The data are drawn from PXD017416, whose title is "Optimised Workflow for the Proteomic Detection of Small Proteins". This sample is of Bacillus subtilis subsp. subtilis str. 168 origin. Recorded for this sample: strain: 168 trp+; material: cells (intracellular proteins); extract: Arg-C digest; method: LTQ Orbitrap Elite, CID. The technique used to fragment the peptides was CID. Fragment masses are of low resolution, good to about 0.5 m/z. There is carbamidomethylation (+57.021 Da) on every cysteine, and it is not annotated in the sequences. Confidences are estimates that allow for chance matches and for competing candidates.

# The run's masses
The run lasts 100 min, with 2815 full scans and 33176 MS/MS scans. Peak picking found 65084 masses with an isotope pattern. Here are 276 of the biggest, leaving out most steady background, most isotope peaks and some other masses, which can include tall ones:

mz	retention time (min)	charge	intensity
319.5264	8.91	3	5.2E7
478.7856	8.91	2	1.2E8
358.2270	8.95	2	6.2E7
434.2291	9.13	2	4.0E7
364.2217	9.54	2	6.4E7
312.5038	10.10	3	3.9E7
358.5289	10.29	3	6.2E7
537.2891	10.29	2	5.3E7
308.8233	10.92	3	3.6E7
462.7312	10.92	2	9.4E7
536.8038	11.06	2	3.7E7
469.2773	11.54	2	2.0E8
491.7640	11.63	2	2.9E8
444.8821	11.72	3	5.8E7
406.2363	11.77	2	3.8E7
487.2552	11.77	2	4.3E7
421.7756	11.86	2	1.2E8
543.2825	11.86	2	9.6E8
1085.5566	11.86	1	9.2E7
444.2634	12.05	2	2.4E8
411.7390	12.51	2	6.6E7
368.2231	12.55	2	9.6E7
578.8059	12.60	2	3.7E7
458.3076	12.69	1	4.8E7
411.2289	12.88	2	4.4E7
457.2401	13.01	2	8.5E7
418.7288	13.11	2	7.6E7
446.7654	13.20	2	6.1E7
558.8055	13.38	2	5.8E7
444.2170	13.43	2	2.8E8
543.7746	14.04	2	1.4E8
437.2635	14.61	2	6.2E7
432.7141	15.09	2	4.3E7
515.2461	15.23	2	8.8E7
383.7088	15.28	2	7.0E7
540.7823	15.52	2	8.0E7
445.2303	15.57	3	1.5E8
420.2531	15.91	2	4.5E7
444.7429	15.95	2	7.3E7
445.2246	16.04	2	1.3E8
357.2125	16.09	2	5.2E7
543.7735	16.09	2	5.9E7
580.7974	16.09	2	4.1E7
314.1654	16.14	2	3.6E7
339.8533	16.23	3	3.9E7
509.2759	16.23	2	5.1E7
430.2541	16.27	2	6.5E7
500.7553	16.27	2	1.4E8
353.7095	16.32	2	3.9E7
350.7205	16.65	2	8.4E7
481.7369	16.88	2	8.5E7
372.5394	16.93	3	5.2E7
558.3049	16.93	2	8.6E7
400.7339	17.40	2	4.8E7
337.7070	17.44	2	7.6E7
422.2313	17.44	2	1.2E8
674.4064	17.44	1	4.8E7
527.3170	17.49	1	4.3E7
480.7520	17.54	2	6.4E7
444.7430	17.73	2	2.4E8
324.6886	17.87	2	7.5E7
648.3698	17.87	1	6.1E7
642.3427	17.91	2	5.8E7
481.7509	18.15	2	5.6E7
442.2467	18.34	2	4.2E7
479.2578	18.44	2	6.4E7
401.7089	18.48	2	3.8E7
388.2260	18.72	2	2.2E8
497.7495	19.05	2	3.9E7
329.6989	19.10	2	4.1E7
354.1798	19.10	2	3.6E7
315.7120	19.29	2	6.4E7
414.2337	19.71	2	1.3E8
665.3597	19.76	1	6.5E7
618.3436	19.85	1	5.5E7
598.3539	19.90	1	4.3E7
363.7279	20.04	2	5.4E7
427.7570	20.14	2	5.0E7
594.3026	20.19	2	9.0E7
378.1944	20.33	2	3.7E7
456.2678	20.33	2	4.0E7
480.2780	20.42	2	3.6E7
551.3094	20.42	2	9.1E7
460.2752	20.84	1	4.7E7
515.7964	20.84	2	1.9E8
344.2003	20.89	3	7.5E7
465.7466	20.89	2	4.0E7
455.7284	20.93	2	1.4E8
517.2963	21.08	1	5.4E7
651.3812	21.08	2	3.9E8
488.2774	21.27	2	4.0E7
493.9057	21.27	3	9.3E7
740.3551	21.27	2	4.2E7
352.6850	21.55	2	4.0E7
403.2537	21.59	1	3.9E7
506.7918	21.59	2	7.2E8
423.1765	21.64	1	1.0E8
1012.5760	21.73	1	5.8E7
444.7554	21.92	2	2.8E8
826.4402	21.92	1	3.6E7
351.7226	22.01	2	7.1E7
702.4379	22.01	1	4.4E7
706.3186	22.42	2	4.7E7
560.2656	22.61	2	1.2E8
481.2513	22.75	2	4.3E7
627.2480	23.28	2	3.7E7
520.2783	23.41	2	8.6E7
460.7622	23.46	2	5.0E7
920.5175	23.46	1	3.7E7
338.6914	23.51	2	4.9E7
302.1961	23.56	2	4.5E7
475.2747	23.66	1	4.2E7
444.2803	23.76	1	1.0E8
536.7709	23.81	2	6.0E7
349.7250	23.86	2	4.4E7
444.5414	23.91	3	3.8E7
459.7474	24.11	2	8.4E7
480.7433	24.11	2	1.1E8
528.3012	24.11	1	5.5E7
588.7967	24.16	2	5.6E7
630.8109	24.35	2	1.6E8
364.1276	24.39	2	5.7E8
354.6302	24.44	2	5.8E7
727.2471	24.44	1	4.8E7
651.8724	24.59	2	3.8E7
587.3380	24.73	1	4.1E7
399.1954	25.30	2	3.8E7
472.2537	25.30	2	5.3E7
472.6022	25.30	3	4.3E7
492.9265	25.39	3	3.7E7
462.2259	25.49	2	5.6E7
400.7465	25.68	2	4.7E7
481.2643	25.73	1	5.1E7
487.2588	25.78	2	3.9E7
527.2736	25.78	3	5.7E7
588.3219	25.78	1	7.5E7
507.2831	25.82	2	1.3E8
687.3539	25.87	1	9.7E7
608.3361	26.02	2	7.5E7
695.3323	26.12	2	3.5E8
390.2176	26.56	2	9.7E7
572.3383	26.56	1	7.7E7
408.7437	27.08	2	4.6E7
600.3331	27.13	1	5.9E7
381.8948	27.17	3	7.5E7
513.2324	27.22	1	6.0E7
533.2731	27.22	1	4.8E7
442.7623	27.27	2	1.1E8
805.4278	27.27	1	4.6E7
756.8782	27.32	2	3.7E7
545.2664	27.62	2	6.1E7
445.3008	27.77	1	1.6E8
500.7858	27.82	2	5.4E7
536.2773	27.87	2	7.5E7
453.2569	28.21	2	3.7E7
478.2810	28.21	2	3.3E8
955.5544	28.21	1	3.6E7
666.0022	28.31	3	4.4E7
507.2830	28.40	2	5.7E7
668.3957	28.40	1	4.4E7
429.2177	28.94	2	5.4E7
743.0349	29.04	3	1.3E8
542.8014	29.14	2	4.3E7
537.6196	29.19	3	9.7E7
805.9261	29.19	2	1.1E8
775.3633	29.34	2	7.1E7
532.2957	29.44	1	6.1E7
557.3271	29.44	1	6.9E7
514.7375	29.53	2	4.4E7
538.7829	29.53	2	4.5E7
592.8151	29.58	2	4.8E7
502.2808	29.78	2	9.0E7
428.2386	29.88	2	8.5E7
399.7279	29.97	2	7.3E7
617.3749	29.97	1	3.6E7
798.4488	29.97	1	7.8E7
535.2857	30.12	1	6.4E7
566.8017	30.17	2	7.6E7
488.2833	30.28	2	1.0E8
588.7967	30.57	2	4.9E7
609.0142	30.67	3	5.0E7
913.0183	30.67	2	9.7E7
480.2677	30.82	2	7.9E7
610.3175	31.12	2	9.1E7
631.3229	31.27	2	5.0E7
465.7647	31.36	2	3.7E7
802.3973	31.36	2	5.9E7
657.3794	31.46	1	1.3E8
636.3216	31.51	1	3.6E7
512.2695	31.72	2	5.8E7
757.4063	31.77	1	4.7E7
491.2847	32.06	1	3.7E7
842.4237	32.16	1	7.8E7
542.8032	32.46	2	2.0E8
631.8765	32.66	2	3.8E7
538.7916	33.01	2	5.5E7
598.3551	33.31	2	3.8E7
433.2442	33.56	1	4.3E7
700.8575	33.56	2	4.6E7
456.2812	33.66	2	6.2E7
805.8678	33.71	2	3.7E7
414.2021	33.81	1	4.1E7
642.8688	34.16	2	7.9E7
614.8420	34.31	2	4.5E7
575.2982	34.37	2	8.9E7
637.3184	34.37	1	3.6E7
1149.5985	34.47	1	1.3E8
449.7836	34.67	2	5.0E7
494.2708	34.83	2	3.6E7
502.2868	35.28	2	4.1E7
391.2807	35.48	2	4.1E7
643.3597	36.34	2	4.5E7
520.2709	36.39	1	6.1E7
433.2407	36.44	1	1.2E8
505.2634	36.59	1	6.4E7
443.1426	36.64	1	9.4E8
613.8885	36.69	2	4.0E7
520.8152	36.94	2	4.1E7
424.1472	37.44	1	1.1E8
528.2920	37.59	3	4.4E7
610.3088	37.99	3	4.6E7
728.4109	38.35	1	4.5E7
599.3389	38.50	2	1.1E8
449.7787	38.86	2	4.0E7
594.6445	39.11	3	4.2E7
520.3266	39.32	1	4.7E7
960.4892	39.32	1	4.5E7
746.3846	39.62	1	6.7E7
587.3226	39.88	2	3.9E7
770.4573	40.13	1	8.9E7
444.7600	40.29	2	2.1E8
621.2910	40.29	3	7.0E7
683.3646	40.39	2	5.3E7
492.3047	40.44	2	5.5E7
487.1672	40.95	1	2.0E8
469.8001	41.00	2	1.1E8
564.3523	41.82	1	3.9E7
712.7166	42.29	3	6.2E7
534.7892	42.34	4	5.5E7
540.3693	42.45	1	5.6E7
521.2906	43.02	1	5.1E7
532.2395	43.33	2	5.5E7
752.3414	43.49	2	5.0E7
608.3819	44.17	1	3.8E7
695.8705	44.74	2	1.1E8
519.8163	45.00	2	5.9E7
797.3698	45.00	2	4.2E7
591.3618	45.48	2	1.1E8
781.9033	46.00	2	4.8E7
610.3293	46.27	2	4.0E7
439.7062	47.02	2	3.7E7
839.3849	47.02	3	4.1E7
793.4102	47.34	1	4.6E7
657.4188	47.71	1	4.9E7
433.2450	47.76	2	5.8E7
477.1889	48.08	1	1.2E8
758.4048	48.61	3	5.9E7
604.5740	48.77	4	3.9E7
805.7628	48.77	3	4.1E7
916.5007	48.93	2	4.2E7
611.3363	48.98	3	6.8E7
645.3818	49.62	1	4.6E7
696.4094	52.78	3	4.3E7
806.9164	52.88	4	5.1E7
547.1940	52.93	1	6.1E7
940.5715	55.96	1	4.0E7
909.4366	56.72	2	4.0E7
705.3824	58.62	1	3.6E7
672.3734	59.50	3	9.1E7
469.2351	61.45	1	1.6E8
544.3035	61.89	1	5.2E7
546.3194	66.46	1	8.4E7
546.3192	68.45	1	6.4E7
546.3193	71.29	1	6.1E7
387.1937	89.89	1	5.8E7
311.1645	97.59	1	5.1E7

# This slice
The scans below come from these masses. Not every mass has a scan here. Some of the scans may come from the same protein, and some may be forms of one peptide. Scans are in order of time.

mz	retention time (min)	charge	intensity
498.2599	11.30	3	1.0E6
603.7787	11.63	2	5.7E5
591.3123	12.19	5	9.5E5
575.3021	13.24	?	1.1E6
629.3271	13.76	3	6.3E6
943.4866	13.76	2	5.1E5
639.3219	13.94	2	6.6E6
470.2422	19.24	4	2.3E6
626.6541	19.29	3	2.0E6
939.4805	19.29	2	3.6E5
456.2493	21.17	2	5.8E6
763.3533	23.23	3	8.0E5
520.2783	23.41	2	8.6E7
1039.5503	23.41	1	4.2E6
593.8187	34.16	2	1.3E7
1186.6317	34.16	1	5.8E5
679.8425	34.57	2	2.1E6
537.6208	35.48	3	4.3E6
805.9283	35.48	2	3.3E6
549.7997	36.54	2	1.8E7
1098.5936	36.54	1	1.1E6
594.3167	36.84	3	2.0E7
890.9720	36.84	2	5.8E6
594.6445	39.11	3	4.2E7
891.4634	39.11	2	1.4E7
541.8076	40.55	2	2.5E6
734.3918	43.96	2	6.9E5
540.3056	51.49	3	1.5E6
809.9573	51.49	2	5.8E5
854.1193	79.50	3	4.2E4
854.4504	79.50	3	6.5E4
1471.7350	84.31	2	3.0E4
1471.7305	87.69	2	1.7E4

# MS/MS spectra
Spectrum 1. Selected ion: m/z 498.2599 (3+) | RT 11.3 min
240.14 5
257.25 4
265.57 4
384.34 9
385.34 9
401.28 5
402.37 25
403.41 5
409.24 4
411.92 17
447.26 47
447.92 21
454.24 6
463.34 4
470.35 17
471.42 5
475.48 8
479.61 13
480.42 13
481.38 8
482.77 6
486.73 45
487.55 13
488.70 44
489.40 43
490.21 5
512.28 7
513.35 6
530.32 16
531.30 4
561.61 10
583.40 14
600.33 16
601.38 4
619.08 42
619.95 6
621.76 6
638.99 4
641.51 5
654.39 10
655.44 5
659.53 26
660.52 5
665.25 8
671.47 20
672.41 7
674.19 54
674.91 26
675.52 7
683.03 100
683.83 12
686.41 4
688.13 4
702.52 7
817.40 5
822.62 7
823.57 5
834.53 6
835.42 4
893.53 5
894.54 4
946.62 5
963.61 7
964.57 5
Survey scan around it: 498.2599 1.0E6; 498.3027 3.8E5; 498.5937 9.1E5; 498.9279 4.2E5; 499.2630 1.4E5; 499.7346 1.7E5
Peak labels: b2 257.25, y4-H2O 384.34, y4-NH3 385.34, y4 402.37, y4 iso1 403.41, y7^2 411.92, y8^2 447.26, y5 530.32, y5 iso1 531.30, y10^2 561.61, b5-NH3 583.40, b5 600.33, b5 iso1 601.38, y11^2 619.08, y6-H2O 641.51, b6-NH3 654.39, b6-NH3 iso1 655.44, y6 659.53, y6 iso1 660.52, b6 671.47, b6 iso1 672.41, b12^2 674.19, y12^2 683.03, y7 822.62, y7 iso1 823.57, b7 834.53, b7 iso1 835.42, y8 893.53, b8 963.61, b8 iso1 964.57
Peptide candidates: {"KQDVEAYEKPASK": "99%"}

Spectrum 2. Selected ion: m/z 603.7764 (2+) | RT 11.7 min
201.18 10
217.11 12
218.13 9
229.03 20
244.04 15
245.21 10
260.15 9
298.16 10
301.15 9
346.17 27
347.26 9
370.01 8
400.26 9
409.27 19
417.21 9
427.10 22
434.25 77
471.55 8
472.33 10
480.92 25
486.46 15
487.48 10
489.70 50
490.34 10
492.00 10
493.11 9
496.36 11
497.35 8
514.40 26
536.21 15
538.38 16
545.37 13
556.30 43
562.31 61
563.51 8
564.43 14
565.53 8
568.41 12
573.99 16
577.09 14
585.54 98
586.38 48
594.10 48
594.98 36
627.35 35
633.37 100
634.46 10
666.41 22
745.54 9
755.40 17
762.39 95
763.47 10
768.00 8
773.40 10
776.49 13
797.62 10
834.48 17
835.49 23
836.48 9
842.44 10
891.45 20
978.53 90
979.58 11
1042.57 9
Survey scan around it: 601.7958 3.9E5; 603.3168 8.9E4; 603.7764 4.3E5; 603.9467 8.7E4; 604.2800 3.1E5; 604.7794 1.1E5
Peak labels: a2 or y2-NH3 201.18, y2 218.13, b2 229.03, b3-H2O 298.16, y3 347.26, a4 or y4-NH3 417.21, y4 434.25, y9^2 489.70, b5-H2O 556.30, y5 562.31, y5 iso1 563.51, b6-H2O 627.35, y6 633.37, y6 iso1 634.46, b7-H2O 755.40, y7 762.39, y7 iso1 763.47, b7 773.40, b8-H2O 842.44, y8 891.45, y9 978.53, y9 iso1 979.58
Peptide candidates: {"EVSEEAQSEAK": "99%"}

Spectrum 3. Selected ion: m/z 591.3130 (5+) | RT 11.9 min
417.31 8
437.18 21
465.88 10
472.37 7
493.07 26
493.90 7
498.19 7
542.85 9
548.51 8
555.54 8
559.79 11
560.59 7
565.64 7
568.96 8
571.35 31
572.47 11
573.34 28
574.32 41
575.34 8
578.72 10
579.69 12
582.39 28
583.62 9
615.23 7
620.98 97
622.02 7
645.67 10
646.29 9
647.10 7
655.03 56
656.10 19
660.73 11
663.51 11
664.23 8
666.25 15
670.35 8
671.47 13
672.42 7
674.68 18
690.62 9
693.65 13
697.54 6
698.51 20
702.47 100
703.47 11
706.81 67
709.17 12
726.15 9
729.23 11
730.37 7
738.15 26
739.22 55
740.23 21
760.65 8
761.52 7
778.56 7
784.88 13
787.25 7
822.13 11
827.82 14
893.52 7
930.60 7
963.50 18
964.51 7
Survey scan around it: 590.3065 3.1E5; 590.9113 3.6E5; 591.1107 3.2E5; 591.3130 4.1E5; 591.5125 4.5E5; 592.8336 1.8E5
Peak labels: y5 571.35, y5 iso1 572.47, b5-H2O 582.39, y17^3 620.98, y11^2 655.03, b6 671.47, b6 iso1 672.42, y12^2 690.62, y19^3 706.81, b13^2 738.15, y13^2 739.22, b15^2 822.13, y17^2 930.60, b8 963.50, b8 iso1 964.51
Peptide candidates: {"KQDVEAYEKPASKPAPQQKQQPQAQK via the M+2 peak": "80%"}

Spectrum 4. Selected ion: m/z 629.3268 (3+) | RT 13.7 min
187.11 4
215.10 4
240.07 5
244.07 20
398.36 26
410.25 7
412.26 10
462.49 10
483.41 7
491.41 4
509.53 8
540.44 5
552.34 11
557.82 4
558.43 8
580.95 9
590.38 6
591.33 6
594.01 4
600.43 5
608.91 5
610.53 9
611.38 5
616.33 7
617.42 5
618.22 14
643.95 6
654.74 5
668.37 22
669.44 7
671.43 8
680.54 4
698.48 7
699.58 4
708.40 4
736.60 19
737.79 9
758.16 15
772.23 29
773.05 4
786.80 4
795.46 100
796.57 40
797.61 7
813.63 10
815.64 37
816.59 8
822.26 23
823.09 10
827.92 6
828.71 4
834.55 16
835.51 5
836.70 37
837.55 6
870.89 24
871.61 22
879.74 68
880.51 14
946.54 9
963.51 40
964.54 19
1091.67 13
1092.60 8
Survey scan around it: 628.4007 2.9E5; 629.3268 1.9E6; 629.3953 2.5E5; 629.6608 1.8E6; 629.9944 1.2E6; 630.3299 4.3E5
Against scan 1, this peptide measures about 393.20 Da heavier. Recurring here: scan 1's b5, b6, b7 and b8. Shifted by that mass, divided by the ion's charge: that scan's y4 to 795.46 (y8 here), y8^2 to 643.95 (y12^2 here), y10^2 to 758.16 (y14^2 here), y11^2 to 815.64 (y15^2 here), y12^2 to 879.74 (y16^2 here).
Peak labels: y2 244.07, y8^2 398.36, y4 412.26, y9^2 462.49, y5 540.44, b16^3 or y16-H2O^3 580.95, b5 600.43, y12^2 643.95, b6 671.43, y7 698.48, y7 iso1 699.58, y13^2 708.40, y14^2 758.16, y8 795.46, y8 iso1 796.57, y15^2 815.64, b15^2 822.26, b7 834.55, b7 iso1 835.51, y16^2 879.74, b8 963.51, b8 iso1 964.54, b9 1091.67, b9 iso1 1092.60
Peptide candidates: {"KQDVEAYEKPASKPAPQ": "99%"}

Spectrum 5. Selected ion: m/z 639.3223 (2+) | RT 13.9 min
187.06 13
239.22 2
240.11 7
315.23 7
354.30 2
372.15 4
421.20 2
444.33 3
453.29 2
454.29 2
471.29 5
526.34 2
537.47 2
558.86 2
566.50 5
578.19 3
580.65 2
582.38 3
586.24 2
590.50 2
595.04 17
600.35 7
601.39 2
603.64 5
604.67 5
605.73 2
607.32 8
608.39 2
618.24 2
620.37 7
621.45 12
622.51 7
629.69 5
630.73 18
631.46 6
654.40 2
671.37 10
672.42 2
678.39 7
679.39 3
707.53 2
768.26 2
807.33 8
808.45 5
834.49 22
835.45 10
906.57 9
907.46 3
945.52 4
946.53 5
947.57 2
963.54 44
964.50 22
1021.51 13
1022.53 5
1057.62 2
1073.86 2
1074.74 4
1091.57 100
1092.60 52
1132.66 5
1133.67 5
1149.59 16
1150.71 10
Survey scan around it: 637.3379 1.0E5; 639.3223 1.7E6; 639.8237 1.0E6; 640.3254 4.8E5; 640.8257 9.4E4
Against scan 1, the neutral mass is about 215.13 Da lighter. The peaks in common include scan 1's b5, b6, b7 and b8. Moved by the same mass: scan 1's y4 to 187.06 (y2 here), y5 to 315.23 (y3 here), y6 to 444.33 (y4 here), y7 to 607.32 (y5 here), y8 to 678.39 (y6 here).
Peak labels: y2 187.06, b2-H2O 239.22, b2-NH3 240.11, y3 315.23, b3 372.15, y4 444.33, b4-H2O 453.29, b4 471.29, b5-H2O 582.38, b10^2 595.04, b5 600.35, b5 iso1 601.39, y5 607.32, y5 iso1 608.39, b6 671.37, b6 iso1 672.42, y6 678.39, y6 iso1 679.39, y7 807.33, y7 iso1 808.45, b7 834.49, b7 iso1 835.45, y8 906.57, y8 iso1 907.46, b8-H2O 945.52, b8-NH3 946.53, b8-NH3 iso1 947.57, b8 963.54, b8 iso1 964.50, y9 1021.51, y9 iso1 1022.53, b9 1091.57, b9 iso1 1092.60, y10 1149.59, y10 iso1 1150.71
Peptide candidates: {"KQDVEAYEKPA": "99%"}

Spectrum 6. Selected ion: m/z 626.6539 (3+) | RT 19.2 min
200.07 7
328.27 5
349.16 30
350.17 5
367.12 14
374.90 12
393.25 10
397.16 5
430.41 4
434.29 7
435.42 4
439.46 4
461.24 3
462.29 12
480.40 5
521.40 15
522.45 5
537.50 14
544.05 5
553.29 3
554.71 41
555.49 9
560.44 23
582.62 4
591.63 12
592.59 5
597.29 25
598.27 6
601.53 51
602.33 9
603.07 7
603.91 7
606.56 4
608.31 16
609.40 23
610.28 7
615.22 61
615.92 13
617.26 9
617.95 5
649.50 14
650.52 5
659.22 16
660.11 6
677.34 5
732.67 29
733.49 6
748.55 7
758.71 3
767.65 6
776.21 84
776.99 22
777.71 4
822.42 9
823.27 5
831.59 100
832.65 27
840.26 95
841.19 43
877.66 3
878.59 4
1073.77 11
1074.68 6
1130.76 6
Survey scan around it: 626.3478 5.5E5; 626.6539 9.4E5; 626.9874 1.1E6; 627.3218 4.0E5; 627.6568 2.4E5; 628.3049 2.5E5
Peak labels: b2 200.07, b3 328.27, y6^2 374.90, y3 393.25, y7^2 439.46, y4 521.40, y4 iso1 522.45, y9^2 537.50, y14^3 560.44, y10^2 601.53, b11^2 615.22, y5 649.50, y5 iso1 650.52, y11^2 659.22, b6 677.34, y12^2 732.67, y6 748.55, y13^2 776.21, y14^2 840.26, y7 877.66, y9 1073.77, y9 iso1 1074.68, b10 1130.76
Peptide candidates: {"AQQSFDKPVEVQKMSR": "99%"}

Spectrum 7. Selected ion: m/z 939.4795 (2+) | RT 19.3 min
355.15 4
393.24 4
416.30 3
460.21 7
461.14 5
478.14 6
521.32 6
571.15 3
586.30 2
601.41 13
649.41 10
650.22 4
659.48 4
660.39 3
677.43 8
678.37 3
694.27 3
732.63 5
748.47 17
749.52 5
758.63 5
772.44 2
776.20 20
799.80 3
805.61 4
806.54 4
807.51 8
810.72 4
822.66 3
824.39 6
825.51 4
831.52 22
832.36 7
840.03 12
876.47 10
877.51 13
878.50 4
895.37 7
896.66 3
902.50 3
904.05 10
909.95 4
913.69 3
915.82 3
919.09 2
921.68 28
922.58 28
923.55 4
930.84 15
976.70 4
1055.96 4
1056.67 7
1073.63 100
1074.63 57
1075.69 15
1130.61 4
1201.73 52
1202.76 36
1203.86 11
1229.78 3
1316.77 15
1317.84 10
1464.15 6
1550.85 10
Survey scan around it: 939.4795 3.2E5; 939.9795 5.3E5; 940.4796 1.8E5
The same neutral mass as scan 6, at another charge and at about the same time. Recurring here: that scan's y5, y6, y7, y9, y10^2, y12^2, y13^2 and y14^2.
Peak labels: y3 393.24, y4 521.32, y10^2 601.41, y5 649.41, y5 iso1 650.22, b6 677.43, b6 iso1 678.37, y12^2 732.63, y6 748.47, y6 iso1 749.52, y13^2 776.20, y14^2 840.03, y7 877.51, y7 iso1 878.50, b8 902.50, y15^2 904.05, precursor-H2O^2 930.84, y8 976.70, y9-NH3 1056.67, y9 1073.63, y9 iso1 1074.63, b10 1130.61, y10 1201.73, y10 iso1 1202.76, b11 1229.78, y11 1316.77, y11 iso1 1317.84, y13 1550.85
Peptide candidates: {"AQQSFDKPVEVQKMSR": "99%"}

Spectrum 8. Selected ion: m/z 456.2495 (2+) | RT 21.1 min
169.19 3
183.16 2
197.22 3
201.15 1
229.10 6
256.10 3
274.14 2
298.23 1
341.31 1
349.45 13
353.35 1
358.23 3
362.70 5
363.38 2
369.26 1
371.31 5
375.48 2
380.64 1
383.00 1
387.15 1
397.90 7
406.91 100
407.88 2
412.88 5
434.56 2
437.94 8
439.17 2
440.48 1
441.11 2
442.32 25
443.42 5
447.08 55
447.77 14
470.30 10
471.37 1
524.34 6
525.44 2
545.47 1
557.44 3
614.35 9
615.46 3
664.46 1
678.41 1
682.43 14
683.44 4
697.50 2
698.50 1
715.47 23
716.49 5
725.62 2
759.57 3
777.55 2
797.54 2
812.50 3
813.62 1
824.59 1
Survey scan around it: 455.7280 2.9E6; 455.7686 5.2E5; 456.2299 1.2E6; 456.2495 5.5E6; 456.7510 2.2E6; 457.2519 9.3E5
Peak labels: a2 169.19, b2 197.22, y7-H2O^2 349.45, y7^2 358.23, y8^2 406.91, y4 442.32, y4 iso1 443.42, precursor-H2O^2 447.08, b5 470.30, b5 iso1 471.37, y5 557.44, y6 614.35, y6 iso1 615.46, y7-H2O 697.50, y7 715.47, y7 iso1 716.49, y8 812.50, y8 iso1 813.62
Peptide candidates: {"VPTGDPLGR": "99%"}

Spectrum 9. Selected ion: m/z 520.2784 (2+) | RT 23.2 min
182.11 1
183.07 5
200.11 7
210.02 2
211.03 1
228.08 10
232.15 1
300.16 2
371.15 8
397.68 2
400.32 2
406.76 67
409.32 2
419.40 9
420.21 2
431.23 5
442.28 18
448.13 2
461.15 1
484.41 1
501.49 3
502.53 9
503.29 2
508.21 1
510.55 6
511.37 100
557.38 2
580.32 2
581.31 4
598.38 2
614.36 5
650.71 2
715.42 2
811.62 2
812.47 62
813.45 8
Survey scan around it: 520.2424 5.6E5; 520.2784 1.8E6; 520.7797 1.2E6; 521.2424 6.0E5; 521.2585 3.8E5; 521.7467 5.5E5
Against scan 8, this peptide measures about 128.06 Da heavier. The peaks in common include that scan's y4, y5, y6, y8 and y8^2.
Peak labels: a2 200.11, b2-H2O 210.02, b2 228.08, y2 232.15, y8^2 406.76, y4 442.28, precursor-H2O^2 511.37, y5 557.38, b6-H2O 580.32, b6-NH3 581.31, y6 614.36, y8 812.47, y8 iso1 813.45
Peptide candidates: {"QVPTGDPLGR": "99%"}

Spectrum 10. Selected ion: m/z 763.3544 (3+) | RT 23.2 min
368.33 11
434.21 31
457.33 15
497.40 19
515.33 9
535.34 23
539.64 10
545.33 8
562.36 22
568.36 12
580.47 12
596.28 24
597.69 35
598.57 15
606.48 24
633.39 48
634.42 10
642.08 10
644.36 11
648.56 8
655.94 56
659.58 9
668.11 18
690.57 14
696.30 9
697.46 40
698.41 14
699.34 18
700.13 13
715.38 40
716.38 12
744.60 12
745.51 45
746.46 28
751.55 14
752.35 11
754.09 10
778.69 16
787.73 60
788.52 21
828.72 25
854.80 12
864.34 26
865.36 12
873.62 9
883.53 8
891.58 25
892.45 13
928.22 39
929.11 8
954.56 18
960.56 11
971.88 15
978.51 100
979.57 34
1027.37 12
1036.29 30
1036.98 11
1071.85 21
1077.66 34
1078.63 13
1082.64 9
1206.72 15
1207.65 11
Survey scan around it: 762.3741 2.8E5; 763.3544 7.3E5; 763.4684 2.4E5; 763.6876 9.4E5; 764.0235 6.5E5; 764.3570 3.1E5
Against scan 2, this peptide measures about 1081.50 Da heavier. The peaks in common include that scan's y4, y5, y6, y8 and y9.
Peak labels: y4 434.21, b4 515.33, y10^2 539.64, y5-NH3 545.33, y5 562.36, b5-H2O 568.36, b11^2 606.48, y6 633.39, y6 iso1 634.42, b12^2 655.94, y12^2 668.11, b13-H2O^2 690.57, b6-H2O 697.46, b13^2 699.34, b6 715.38, b6 iso1 716.38, y15^2 787.73, b15^2 828.72, b8 883.53, y8 891.58, y8 iso1 892.45, b17^2 928.22, b9 954.56, y9 978.51, y9 iso1 979.57, b19^2 1036.29, y10 1077.66, y10 iso1 1078.63, b10 1082.64, y11 1206.72, y11 iso1 1207.65
Peptide candidates: {"EEKQAEPAAQEVSEEAQSEAK": "99%"}

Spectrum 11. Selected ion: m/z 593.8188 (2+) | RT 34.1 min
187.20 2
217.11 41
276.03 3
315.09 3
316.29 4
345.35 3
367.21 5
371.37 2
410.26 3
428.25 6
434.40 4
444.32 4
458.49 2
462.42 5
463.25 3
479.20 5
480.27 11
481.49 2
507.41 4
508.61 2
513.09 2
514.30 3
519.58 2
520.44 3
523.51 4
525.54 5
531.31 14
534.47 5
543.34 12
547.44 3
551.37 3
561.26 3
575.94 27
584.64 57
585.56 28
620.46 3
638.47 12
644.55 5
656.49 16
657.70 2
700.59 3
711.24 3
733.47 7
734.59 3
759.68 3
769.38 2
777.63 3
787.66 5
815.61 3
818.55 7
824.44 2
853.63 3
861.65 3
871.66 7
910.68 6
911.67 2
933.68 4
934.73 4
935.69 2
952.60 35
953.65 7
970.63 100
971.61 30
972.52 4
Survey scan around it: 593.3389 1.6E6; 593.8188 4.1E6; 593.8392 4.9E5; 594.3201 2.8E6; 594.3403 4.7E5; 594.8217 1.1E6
Peak labels: y2 217.11, y3 316.29, b4-H2O 410.26, b4 428.25, y4 444.32, y5-NH3 514.30, y5 531.31, b5 543.34, precursor-H2O^2 584.64, b6-H2O 638.47, y6 644.55, b6 656.49, b8-H2O 853.63, b8 871.66, b9-H2O 952.60, b9 970.63, b9 iso1 971.61
Peptide candidates: {"EKGIDLSQVPT": "99%"}

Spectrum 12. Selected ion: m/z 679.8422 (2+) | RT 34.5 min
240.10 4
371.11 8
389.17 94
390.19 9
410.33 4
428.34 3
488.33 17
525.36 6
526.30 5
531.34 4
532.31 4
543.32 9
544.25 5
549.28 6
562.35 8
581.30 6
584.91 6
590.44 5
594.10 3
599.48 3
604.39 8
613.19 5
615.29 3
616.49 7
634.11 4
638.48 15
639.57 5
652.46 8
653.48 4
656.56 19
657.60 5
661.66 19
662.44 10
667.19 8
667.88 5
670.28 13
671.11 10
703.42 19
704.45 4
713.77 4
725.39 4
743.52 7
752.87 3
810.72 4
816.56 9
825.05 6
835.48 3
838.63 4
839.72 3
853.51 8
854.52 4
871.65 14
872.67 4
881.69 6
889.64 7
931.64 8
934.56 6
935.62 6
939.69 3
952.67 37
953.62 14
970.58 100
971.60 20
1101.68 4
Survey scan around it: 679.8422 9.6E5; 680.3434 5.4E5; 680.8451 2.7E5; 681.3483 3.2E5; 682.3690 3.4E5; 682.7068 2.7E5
Against scan 11, this peptide measures about 172.05 Da heavier. The peaks in common include that scan's b4, b5, b6, b8 and b9. Shifted by that mass: scan 11's y2 to 389.17 (y4 here), y3 to 488.33 (y5 here), y4 to 616.49 (y6 here), y5 to 703.42 (y7 here), y6 to 816.56 (y8 here).
Peak labels: b2-H2O 240.10, y4-H2O 371.11, y4 389.17, y4 iso1 390.19, b4-H2O 410.33, b4 428.34, y5 488.33, b5-H2O 525.36, b5 543.32, y6 616.49, b6-H2O 638.48, b6 656.56, b6 iso1 657.60, y7 703.42, y7 iso1 704.45, b7-H2O 725.39, b7 743.52, y8 816.56, b8-H2O 853.51, b8 871.65, b8 iso1 872.67, y9 931.64, b9-H2O 952.67, b9 970.58, b9 iso1 971.60, y11 1101.68
Peptide candidates: {"EKGIDLSQVPTGD": "99%"}

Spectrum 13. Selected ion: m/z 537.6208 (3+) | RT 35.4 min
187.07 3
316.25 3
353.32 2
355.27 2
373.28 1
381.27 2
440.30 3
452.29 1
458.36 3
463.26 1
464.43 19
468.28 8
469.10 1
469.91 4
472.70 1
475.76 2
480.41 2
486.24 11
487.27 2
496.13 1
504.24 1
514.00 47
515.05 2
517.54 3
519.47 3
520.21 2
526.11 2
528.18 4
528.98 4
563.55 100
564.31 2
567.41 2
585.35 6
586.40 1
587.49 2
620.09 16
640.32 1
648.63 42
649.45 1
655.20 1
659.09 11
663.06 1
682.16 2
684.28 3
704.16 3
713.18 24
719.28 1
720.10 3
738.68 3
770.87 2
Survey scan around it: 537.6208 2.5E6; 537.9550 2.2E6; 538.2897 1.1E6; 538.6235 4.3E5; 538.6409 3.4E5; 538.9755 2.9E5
Peak labels: b2 187.07, b3 316.25, y8^2 464.43, b5-H2O 468.28, b5-H2O iso1 469.10, b5 486.24, b5 iso1 487.27, y9^2 514.00, y10^2 563.55, b6 585.35, b6 iso1 586.40, y11^2 620.09, y12^2 648.63, b7 684.28, y13^2 713.18
Peptide candidates: {"ADEGLVVPVVRDADR": "99%"}

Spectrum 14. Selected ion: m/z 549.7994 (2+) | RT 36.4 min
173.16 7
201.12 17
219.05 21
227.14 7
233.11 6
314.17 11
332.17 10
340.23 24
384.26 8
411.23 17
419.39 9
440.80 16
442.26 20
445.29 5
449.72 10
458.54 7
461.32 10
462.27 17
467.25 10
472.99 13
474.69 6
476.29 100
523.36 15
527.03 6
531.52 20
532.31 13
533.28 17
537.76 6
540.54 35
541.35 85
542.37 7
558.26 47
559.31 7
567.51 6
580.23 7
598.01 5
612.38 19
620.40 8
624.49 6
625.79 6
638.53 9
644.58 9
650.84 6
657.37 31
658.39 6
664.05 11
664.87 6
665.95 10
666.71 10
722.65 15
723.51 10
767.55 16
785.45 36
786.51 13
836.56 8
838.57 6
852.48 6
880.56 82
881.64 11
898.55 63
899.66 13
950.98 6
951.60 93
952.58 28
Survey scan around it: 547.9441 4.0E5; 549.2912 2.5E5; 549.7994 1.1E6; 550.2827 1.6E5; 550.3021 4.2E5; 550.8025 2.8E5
Peak labels: a2 173.16, b2 201.12, y2 219.05, b3 314.17, y3 332.17, b7^2 or y7-H2O^2 384.26, b8^2 or y8-H2O^2 440.80, b4 442.26, y8^2 449.72, y4 461.32, b9^2 476.29, b5-H2O 523.36, precursor-H2O^2 540.54, y5 558.26, y5 iso1 559.31, b6-H2O 620.40, b6 638.53, y6 657.37, y6 iso1 658.39, b7 767.55, y7 785.45, y7 iso1 786.51, a8 852.48, b8 880.56, b8 iso1 881.64, y8 898.55, y8 iso1 899.66, b9 951.60, b9 iso1 952.58
Peptide candidates: {"AEIKVPELAE": "90%"}

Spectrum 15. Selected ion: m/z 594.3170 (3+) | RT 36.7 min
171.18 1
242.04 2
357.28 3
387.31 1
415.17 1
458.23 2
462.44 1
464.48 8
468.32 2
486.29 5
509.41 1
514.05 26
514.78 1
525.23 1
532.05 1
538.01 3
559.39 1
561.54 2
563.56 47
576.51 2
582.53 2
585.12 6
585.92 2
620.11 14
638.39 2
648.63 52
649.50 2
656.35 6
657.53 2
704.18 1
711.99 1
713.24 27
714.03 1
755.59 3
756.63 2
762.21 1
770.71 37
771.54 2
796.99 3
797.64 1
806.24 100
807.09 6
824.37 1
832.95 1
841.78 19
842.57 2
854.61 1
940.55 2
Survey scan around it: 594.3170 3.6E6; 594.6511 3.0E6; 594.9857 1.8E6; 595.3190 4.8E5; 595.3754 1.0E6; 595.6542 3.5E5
Compared with scan 13, the neutral mass is about 170.09 Da heavier. Shared peaks include that scan's y8^2, y10^2, y11^2, y12^2 and y13^2. Shifted by that mass: scan 13's b2 to 357.28 (b4 here), b3 to 486.29 (b5 here), b5 to 656.35 (b7 here), b6 to 755.59 (b8 here).
Peak labels: b4 357.28, y8^2 464.48, b5 486.29, y9^2 or y14^3 514.05, y15^3 538.01, y10^2 563.56, y11^2 620.11, b7-H2O 638.39, y12^2 648.63, b7 656.35, b7 iso1 657.53, y13^2 713.24, b8 755.59, b8 iso1 756.63, y14^2 770.71, y15-H2O^2 796.99, y15^2 806.24, y16^2 841.78
Peptide candidates: {"VAADEGLVVPVVRDADR": "99%"}

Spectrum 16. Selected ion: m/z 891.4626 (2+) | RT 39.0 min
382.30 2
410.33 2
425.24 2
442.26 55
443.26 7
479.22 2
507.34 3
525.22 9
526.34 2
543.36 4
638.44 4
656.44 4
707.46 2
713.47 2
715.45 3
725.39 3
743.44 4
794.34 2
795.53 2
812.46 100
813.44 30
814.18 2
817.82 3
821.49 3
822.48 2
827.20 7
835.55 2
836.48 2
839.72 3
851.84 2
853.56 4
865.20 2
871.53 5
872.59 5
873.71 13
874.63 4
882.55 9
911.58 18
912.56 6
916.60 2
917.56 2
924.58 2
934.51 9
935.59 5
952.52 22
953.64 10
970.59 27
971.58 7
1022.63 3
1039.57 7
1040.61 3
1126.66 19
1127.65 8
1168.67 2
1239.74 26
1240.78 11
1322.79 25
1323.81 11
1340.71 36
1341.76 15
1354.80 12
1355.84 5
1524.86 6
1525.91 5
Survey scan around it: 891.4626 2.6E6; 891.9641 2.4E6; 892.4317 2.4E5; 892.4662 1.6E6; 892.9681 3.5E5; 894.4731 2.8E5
Against scan 12, this peptide measures about 423.24 Da heavier. Recurring here: that scan's b5, b6, b7, b8 and b9. Moved by the same mass: scan 12's y4 to 812.46 (y8 here), y5 to 911.58 (y9 here), y6 to 1039.57 (y10 here), y7 to 1126.66 (y11 here), y8 to 1239.74 (y12 here).
Peak labels: b4-H2O 410.33, y4 442.26, y4 iso1 443.26, b5 543.36, b6-H2O 638.44, b6 656.44, b7 743.44, y8 812.46, y8 iso1 813.44, y16^2 827.20, b8-H2O 853.56, b8 871.53, precursor-H2O^2 882.55, y9 911.58, y9 iso1 912.56, b9-H2O 952.52, b9-H2O iso1 953.64, b9 970.59, b9 iso1 971.58, y10-NH3 1022.63, y10 1039.57, y10 iso1 1040.61, y11 1126.66, y11 iso1 1127.65, b11 1168.67, y12 1239.74, y12 iso1 1240.78, b13-H2O 1322.79, b13-H2O iso1 1323.81, b13 1340.71, b13 iso1 1341.76, y13 1354.80, y13 iso1 1355.84, y15 1524.86, y15 iso1 1525.91
Peptide candidates: {"EKGIDLSQVPTGDPLGR": "90%"}

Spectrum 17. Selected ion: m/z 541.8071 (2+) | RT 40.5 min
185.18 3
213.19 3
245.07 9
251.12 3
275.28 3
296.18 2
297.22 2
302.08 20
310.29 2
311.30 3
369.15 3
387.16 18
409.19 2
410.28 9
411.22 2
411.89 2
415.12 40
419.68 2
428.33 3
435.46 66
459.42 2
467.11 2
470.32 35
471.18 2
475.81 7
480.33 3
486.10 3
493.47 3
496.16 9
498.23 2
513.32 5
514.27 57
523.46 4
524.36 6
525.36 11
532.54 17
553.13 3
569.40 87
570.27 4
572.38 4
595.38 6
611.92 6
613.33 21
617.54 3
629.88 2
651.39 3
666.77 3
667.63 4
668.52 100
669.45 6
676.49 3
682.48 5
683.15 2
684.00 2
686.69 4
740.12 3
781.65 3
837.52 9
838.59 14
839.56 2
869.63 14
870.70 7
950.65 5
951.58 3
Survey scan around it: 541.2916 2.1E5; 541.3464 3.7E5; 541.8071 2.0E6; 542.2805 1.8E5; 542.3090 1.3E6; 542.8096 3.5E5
Peak labels: b2 245.07, b3 302.08, a4 387.16, b4 415.12, y4 470.32, y4 iso1 471.18, b5-H2O 496.16, b5 514.27, precursor-H2O^2 532.54, y5 569.40, y5 iso1 570.27, b6-H2O 595.38, b6 613.33, y6-NH3 651.39, y6 668.52, y6 iso1 669.45, y8 838.59, y8 iso1 839.56, y9-NH3 950.65, y9-NH3 iso1 951.58
Peptide candidates: {"DEGLVVPVVR": "90%"}

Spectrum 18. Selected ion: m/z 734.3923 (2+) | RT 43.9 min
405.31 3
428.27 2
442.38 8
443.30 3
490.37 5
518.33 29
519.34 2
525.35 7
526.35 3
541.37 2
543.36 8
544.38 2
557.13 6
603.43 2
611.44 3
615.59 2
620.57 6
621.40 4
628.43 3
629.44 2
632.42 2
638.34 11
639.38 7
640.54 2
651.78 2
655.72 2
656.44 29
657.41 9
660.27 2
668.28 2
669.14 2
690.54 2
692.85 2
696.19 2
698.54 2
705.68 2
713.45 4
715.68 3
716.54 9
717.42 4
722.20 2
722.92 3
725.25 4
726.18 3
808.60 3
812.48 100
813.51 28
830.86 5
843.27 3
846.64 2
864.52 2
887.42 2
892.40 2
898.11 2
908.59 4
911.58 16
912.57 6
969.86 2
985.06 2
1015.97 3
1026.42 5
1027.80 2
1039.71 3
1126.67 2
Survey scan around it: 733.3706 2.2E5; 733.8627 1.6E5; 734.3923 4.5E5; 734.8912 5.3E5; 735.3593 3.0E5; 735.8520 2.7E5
Relative to scan 16, the neutral mass is about 314.14 Da lighter. Shared peaks include scan 16's y4, y8, y10 and y11. Shifted by that mass: that scan's b9 to 656.44 (b6 here).
Peak labels: y4 442.38, y4 iso1 443.30, a6 628.43, b6-H2O 638.34, b6 656.44, b6 iso1 657.41, y8 812.48, y8 iso1 813.51, y9 or b9 911.58, y10 1039.71, y11 1126.67
Peptide candidates: {"IDLSQVPTGDPLGR": "99%"}

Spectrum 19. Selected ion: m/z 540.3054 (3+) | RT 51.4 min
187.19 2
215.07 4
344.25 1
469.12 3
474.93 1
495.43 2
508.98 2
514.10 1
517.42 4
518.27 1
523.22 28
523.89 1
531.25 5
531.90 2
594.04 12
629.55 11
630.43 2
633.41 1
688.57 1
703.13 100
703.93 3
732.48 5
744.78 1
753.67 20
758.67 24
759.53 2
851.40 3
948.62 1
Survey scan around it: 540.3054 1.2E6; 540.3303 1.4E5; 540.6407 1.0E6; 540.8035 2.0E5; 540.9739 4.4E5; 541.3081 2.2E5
Peak labels: a2 187.19, b2 215.07, y13^3 469.12, y5 517.42, y5 iso1 518.27, y11^2 594.04, y12^2 629.55, y13^2 703.13, b7 732.48, y14^2 753.67, y7 759.53
Peptide candidates: {"LTFAGIEKEIGELAK": "99%"}

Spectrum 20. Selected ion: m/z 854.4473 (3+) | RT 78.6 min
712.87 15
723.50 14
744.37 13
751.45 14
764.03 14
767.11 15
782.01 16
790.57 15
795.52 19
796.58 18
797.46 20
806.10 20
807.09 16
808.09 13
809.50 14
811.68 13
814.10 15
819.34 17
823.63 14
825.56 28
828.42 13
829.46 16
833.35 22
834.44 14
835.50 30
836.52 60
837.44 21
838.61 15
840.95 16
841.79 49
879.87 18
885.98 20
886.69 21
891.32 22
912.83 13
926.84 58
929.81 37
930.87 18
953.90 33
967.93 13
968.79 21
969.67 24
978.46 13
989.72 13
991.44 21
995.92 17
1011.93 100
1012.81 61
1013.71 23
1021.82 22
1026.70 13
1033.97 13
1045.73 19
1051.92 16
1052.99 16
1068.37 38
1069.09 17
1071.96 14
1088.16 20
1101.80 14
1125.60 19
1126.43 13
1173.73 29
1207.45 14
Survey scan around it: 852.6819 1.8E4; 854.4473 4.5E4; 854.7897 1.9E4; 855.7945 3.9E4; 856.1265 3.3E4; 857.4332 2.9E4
Peak labels: y15^2 806.10, y16^2 841.79, y18^2 926.84, y20^2 1011.93, y9 1026.70, y21^2 1068.37, y10 or y22^2 1125.60
Peptide candidates: {"FYDIGIAVAADEGLVVPVVRDADR via the M+1 peak": "60%"}

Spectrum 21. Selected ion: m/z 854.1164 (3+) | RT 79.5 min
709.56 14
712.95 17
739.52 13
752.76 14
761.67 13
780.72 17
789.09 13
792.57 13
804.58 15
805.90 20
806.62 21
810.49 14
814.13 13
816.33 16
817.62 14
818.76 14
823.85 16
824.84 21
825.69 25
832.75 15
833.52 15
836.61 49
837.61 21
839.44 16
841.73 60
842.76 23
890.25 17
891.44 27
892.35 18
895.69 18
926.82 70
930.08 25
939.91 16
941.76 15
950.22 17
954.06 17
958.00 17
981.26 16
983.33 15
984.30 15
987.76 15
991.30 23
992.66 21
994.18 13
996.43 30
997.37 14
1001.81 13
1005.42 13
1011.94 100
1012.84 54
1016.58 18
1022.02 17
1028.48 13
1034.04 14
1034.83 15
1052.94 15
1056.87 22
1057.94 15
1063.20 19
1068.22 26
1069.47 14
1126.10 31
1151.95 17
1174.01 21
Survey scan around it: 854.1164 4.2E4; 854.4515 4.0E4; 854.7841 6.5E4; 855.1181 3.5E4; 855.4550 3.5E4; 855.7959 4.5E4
Relative to scan 15, this peptide measures about 779.40 Da heavier. Shared peaks include that scan's y13^2, y15^2 and y16^2.
Peak labels: y13^2 712.95, y15^2 805.90, b16^2 817.62, y16^2 841.73, y18^2 926.82, y19^2 983.33, y20^2 1011.94, y21^2 1068.22, y22^2 1126.10
Peptide candidates: {"FYDIGIAVAADEGLVVPVVRDADR": "90%"}

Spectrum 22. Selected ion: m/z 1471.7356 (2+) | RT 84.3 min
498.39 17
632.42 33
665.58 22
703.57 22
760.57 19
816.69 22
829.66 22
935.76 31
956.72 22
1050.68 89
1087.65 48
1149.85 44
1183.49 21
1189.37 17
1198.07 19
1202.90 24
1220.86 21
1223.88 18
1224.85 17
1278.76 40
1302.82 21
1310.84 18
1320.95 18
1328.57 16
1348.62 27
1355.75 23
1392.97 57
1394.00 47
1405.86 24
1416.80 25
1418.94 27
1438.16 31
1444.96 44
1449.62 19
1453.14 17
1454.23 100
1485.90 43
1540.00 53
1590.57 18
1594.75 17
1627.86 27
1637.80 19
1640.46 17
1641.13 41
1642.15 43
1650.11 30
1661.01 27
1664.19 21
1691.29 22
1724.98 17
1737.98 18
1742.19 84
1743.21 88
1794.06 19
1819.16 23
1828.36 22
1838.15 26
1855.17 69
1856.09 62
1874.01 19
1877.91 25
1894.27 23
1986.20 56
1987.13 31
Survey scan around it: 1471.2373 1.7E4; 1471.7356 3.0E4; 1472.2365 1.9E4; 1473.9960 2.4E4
Peak labels: y5 632.42, y6 703.57, y8 935.76, b9 956.72, y9 1050.68, b10 1087.65, y10 1149.85, y11 1278.76, y12 1392.97, y12 iso1 1394.00, y13 1540.00, y14 1641.13, y14 iso1 1642.15, b15 1664.19, y15-NH3 1724.98, y15 1742.19, y15 iso1 1743.21, y16-NH3 1838.15, y16 1855.17, y16 iso1 1856.09, y17 1986.20, y17 iso1 1987.13
Peptide candidates: {"LVEVQQTSAMLTTFNEVDMTAVMNLR via the M+1 peak": "90%"}

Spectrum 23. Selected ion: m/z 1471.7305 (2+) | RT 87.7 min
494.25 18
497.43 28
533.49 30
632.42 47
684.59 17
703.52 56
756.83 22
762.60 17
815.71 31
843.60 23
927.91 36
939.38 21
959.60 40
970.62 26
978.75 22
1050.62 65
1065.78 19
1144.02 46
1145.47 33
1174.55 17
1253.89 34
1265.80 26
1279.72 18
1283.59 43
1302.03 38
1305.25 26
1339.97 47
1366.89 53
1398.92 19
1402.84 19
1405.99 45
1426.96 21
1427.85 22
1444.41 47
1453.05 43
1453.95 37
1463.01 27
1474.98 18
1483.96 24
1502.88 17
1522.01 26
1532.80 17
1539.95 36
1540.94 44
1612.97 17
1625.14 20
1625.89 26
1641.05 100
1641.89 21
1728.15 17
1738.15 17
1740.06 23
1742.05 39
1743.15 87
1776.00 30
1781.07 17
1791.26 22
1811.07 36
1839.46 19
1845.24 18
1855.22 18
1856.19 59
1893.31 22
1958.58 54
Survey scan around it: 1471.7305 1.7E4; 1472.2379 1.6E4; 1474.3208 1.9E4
Peak labels: y4 533.49, y5 632.42, y6 703.52, y9 1050.62, b12 1302.03, b13 1402.84, y13-H2O or a14 1522.01, y13 1539.95, y14 1641.05, y14 iso1 1641.89, y15 1742.05, y16 1855.22
Peptide candidates: {"LVEVQQTSAMLTTFNEVDMTAVMNLR via the M+1 peak": "75%", "LVEVQQTSAMLTTFN[Deamidated]EVDMTAVMNLR": "10%"}

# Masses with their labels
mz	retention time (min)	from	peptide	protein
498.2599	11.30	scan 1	KQDVEAYEKPASK	odhB
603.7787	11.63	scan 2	EVSEEAQSEAK	odhB
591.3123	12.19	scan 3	KQDVEAYEKPASKPAPQQKQQPQAQK via the M+2 peak (uncertain)	odhB, if the peptide is right
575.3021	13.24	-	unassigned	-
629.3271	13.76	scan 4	KQDVEAYEKPASKPAPQ	odhB
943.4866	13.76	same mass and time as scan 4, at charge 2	KQDVEAYEKPASKPAPQ	odhB
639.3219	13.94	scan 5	KQDVEAYEKPA	odhB
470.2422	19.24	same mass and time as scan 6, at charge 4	AQQSFDKPVEVQKMSR	odhB
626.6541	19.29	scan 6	AQQSFDKPVEVQKMSR	odhB
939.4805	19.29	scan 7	AQQSFDKPVEVQKMSR	odhB
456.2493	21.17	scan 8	VPTGDPLGR	odhB
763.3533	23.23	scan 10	EEKQAEPAAQEVSEEAQSEAK	odhB
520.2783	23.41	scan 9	QVPTGDPLGR	odhB
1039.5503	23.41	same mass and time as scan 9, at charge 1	QVPTGDPLGR	odhB
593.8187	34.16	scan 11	EKGIDLSQVPT	odhB
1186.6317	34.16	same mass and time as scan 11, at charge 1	EKGIDLSQVPT	odhB
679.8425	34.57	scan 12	EKGIDLSQVPTGD	odhB
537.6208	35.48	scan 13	ADEGLVVPVVRDADR	odhB
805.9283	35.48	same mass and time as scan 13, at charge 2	ADEGLVVPVVRDADR	odhB
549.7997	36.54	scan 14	AEIKVPELAE	odhB
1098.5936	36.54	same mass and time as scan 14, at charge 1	AEIKVPELAE	odhB
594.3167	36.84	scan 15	VAADEGLVVPVVRDADR	odhB
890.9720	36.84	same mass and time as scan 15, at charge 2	VAADEGLVVPVVRDADR	odhB
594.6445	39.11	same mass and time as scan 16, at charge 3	EKGIDLSQVPTGDPLGR	odhB
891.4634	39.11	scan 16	EKGIDLSQVPTGDPLGR	odhB
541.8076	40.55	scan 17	DEGLVVPVVR	odhB
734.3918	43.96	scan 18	IDLSQVPTGDPLGR	odhB
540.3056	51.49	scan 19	LTFAGIEKEIGELAK	odhB
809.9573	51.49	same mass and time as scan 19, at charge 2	LTFAGIEKEIGELAK	odhB
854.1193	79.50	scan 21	FYDIGIAVAADEGLVVPVVRDADR	odhB
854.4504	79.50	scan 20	FYDIGIAVAADEGLVVPVVRDADR via the M+1 peak (uncertain)	odhB, if the peptide is right
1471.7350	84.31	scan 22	LVEVQQTSAMLTTFNEVDMTAVMNLR via the M+1 peak	odhB
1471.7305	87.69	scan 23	LVEVQQTSAMLTTFNEVDMTAVMNLR via the M+1 peak (uncertain)	odhB

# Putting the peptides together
- Scans 1, 2, 4, 5, 6, 7, 8, 9, 10, 11, 12, 13, 14, 15, 16, 17, 18, 19, 21, 22 and 23: 19 peptides of Dihydrolipoyllysine-residue succinyltransferase component of 2-oxoglutarate dehydrogenase complex (odhB, P16263). These scans cover residues 2-11, 99-119, 134-150, 153-169, 179-194, 203-228 and 277-315 of its 417 residues. Scans 3 and 20 may belong here too.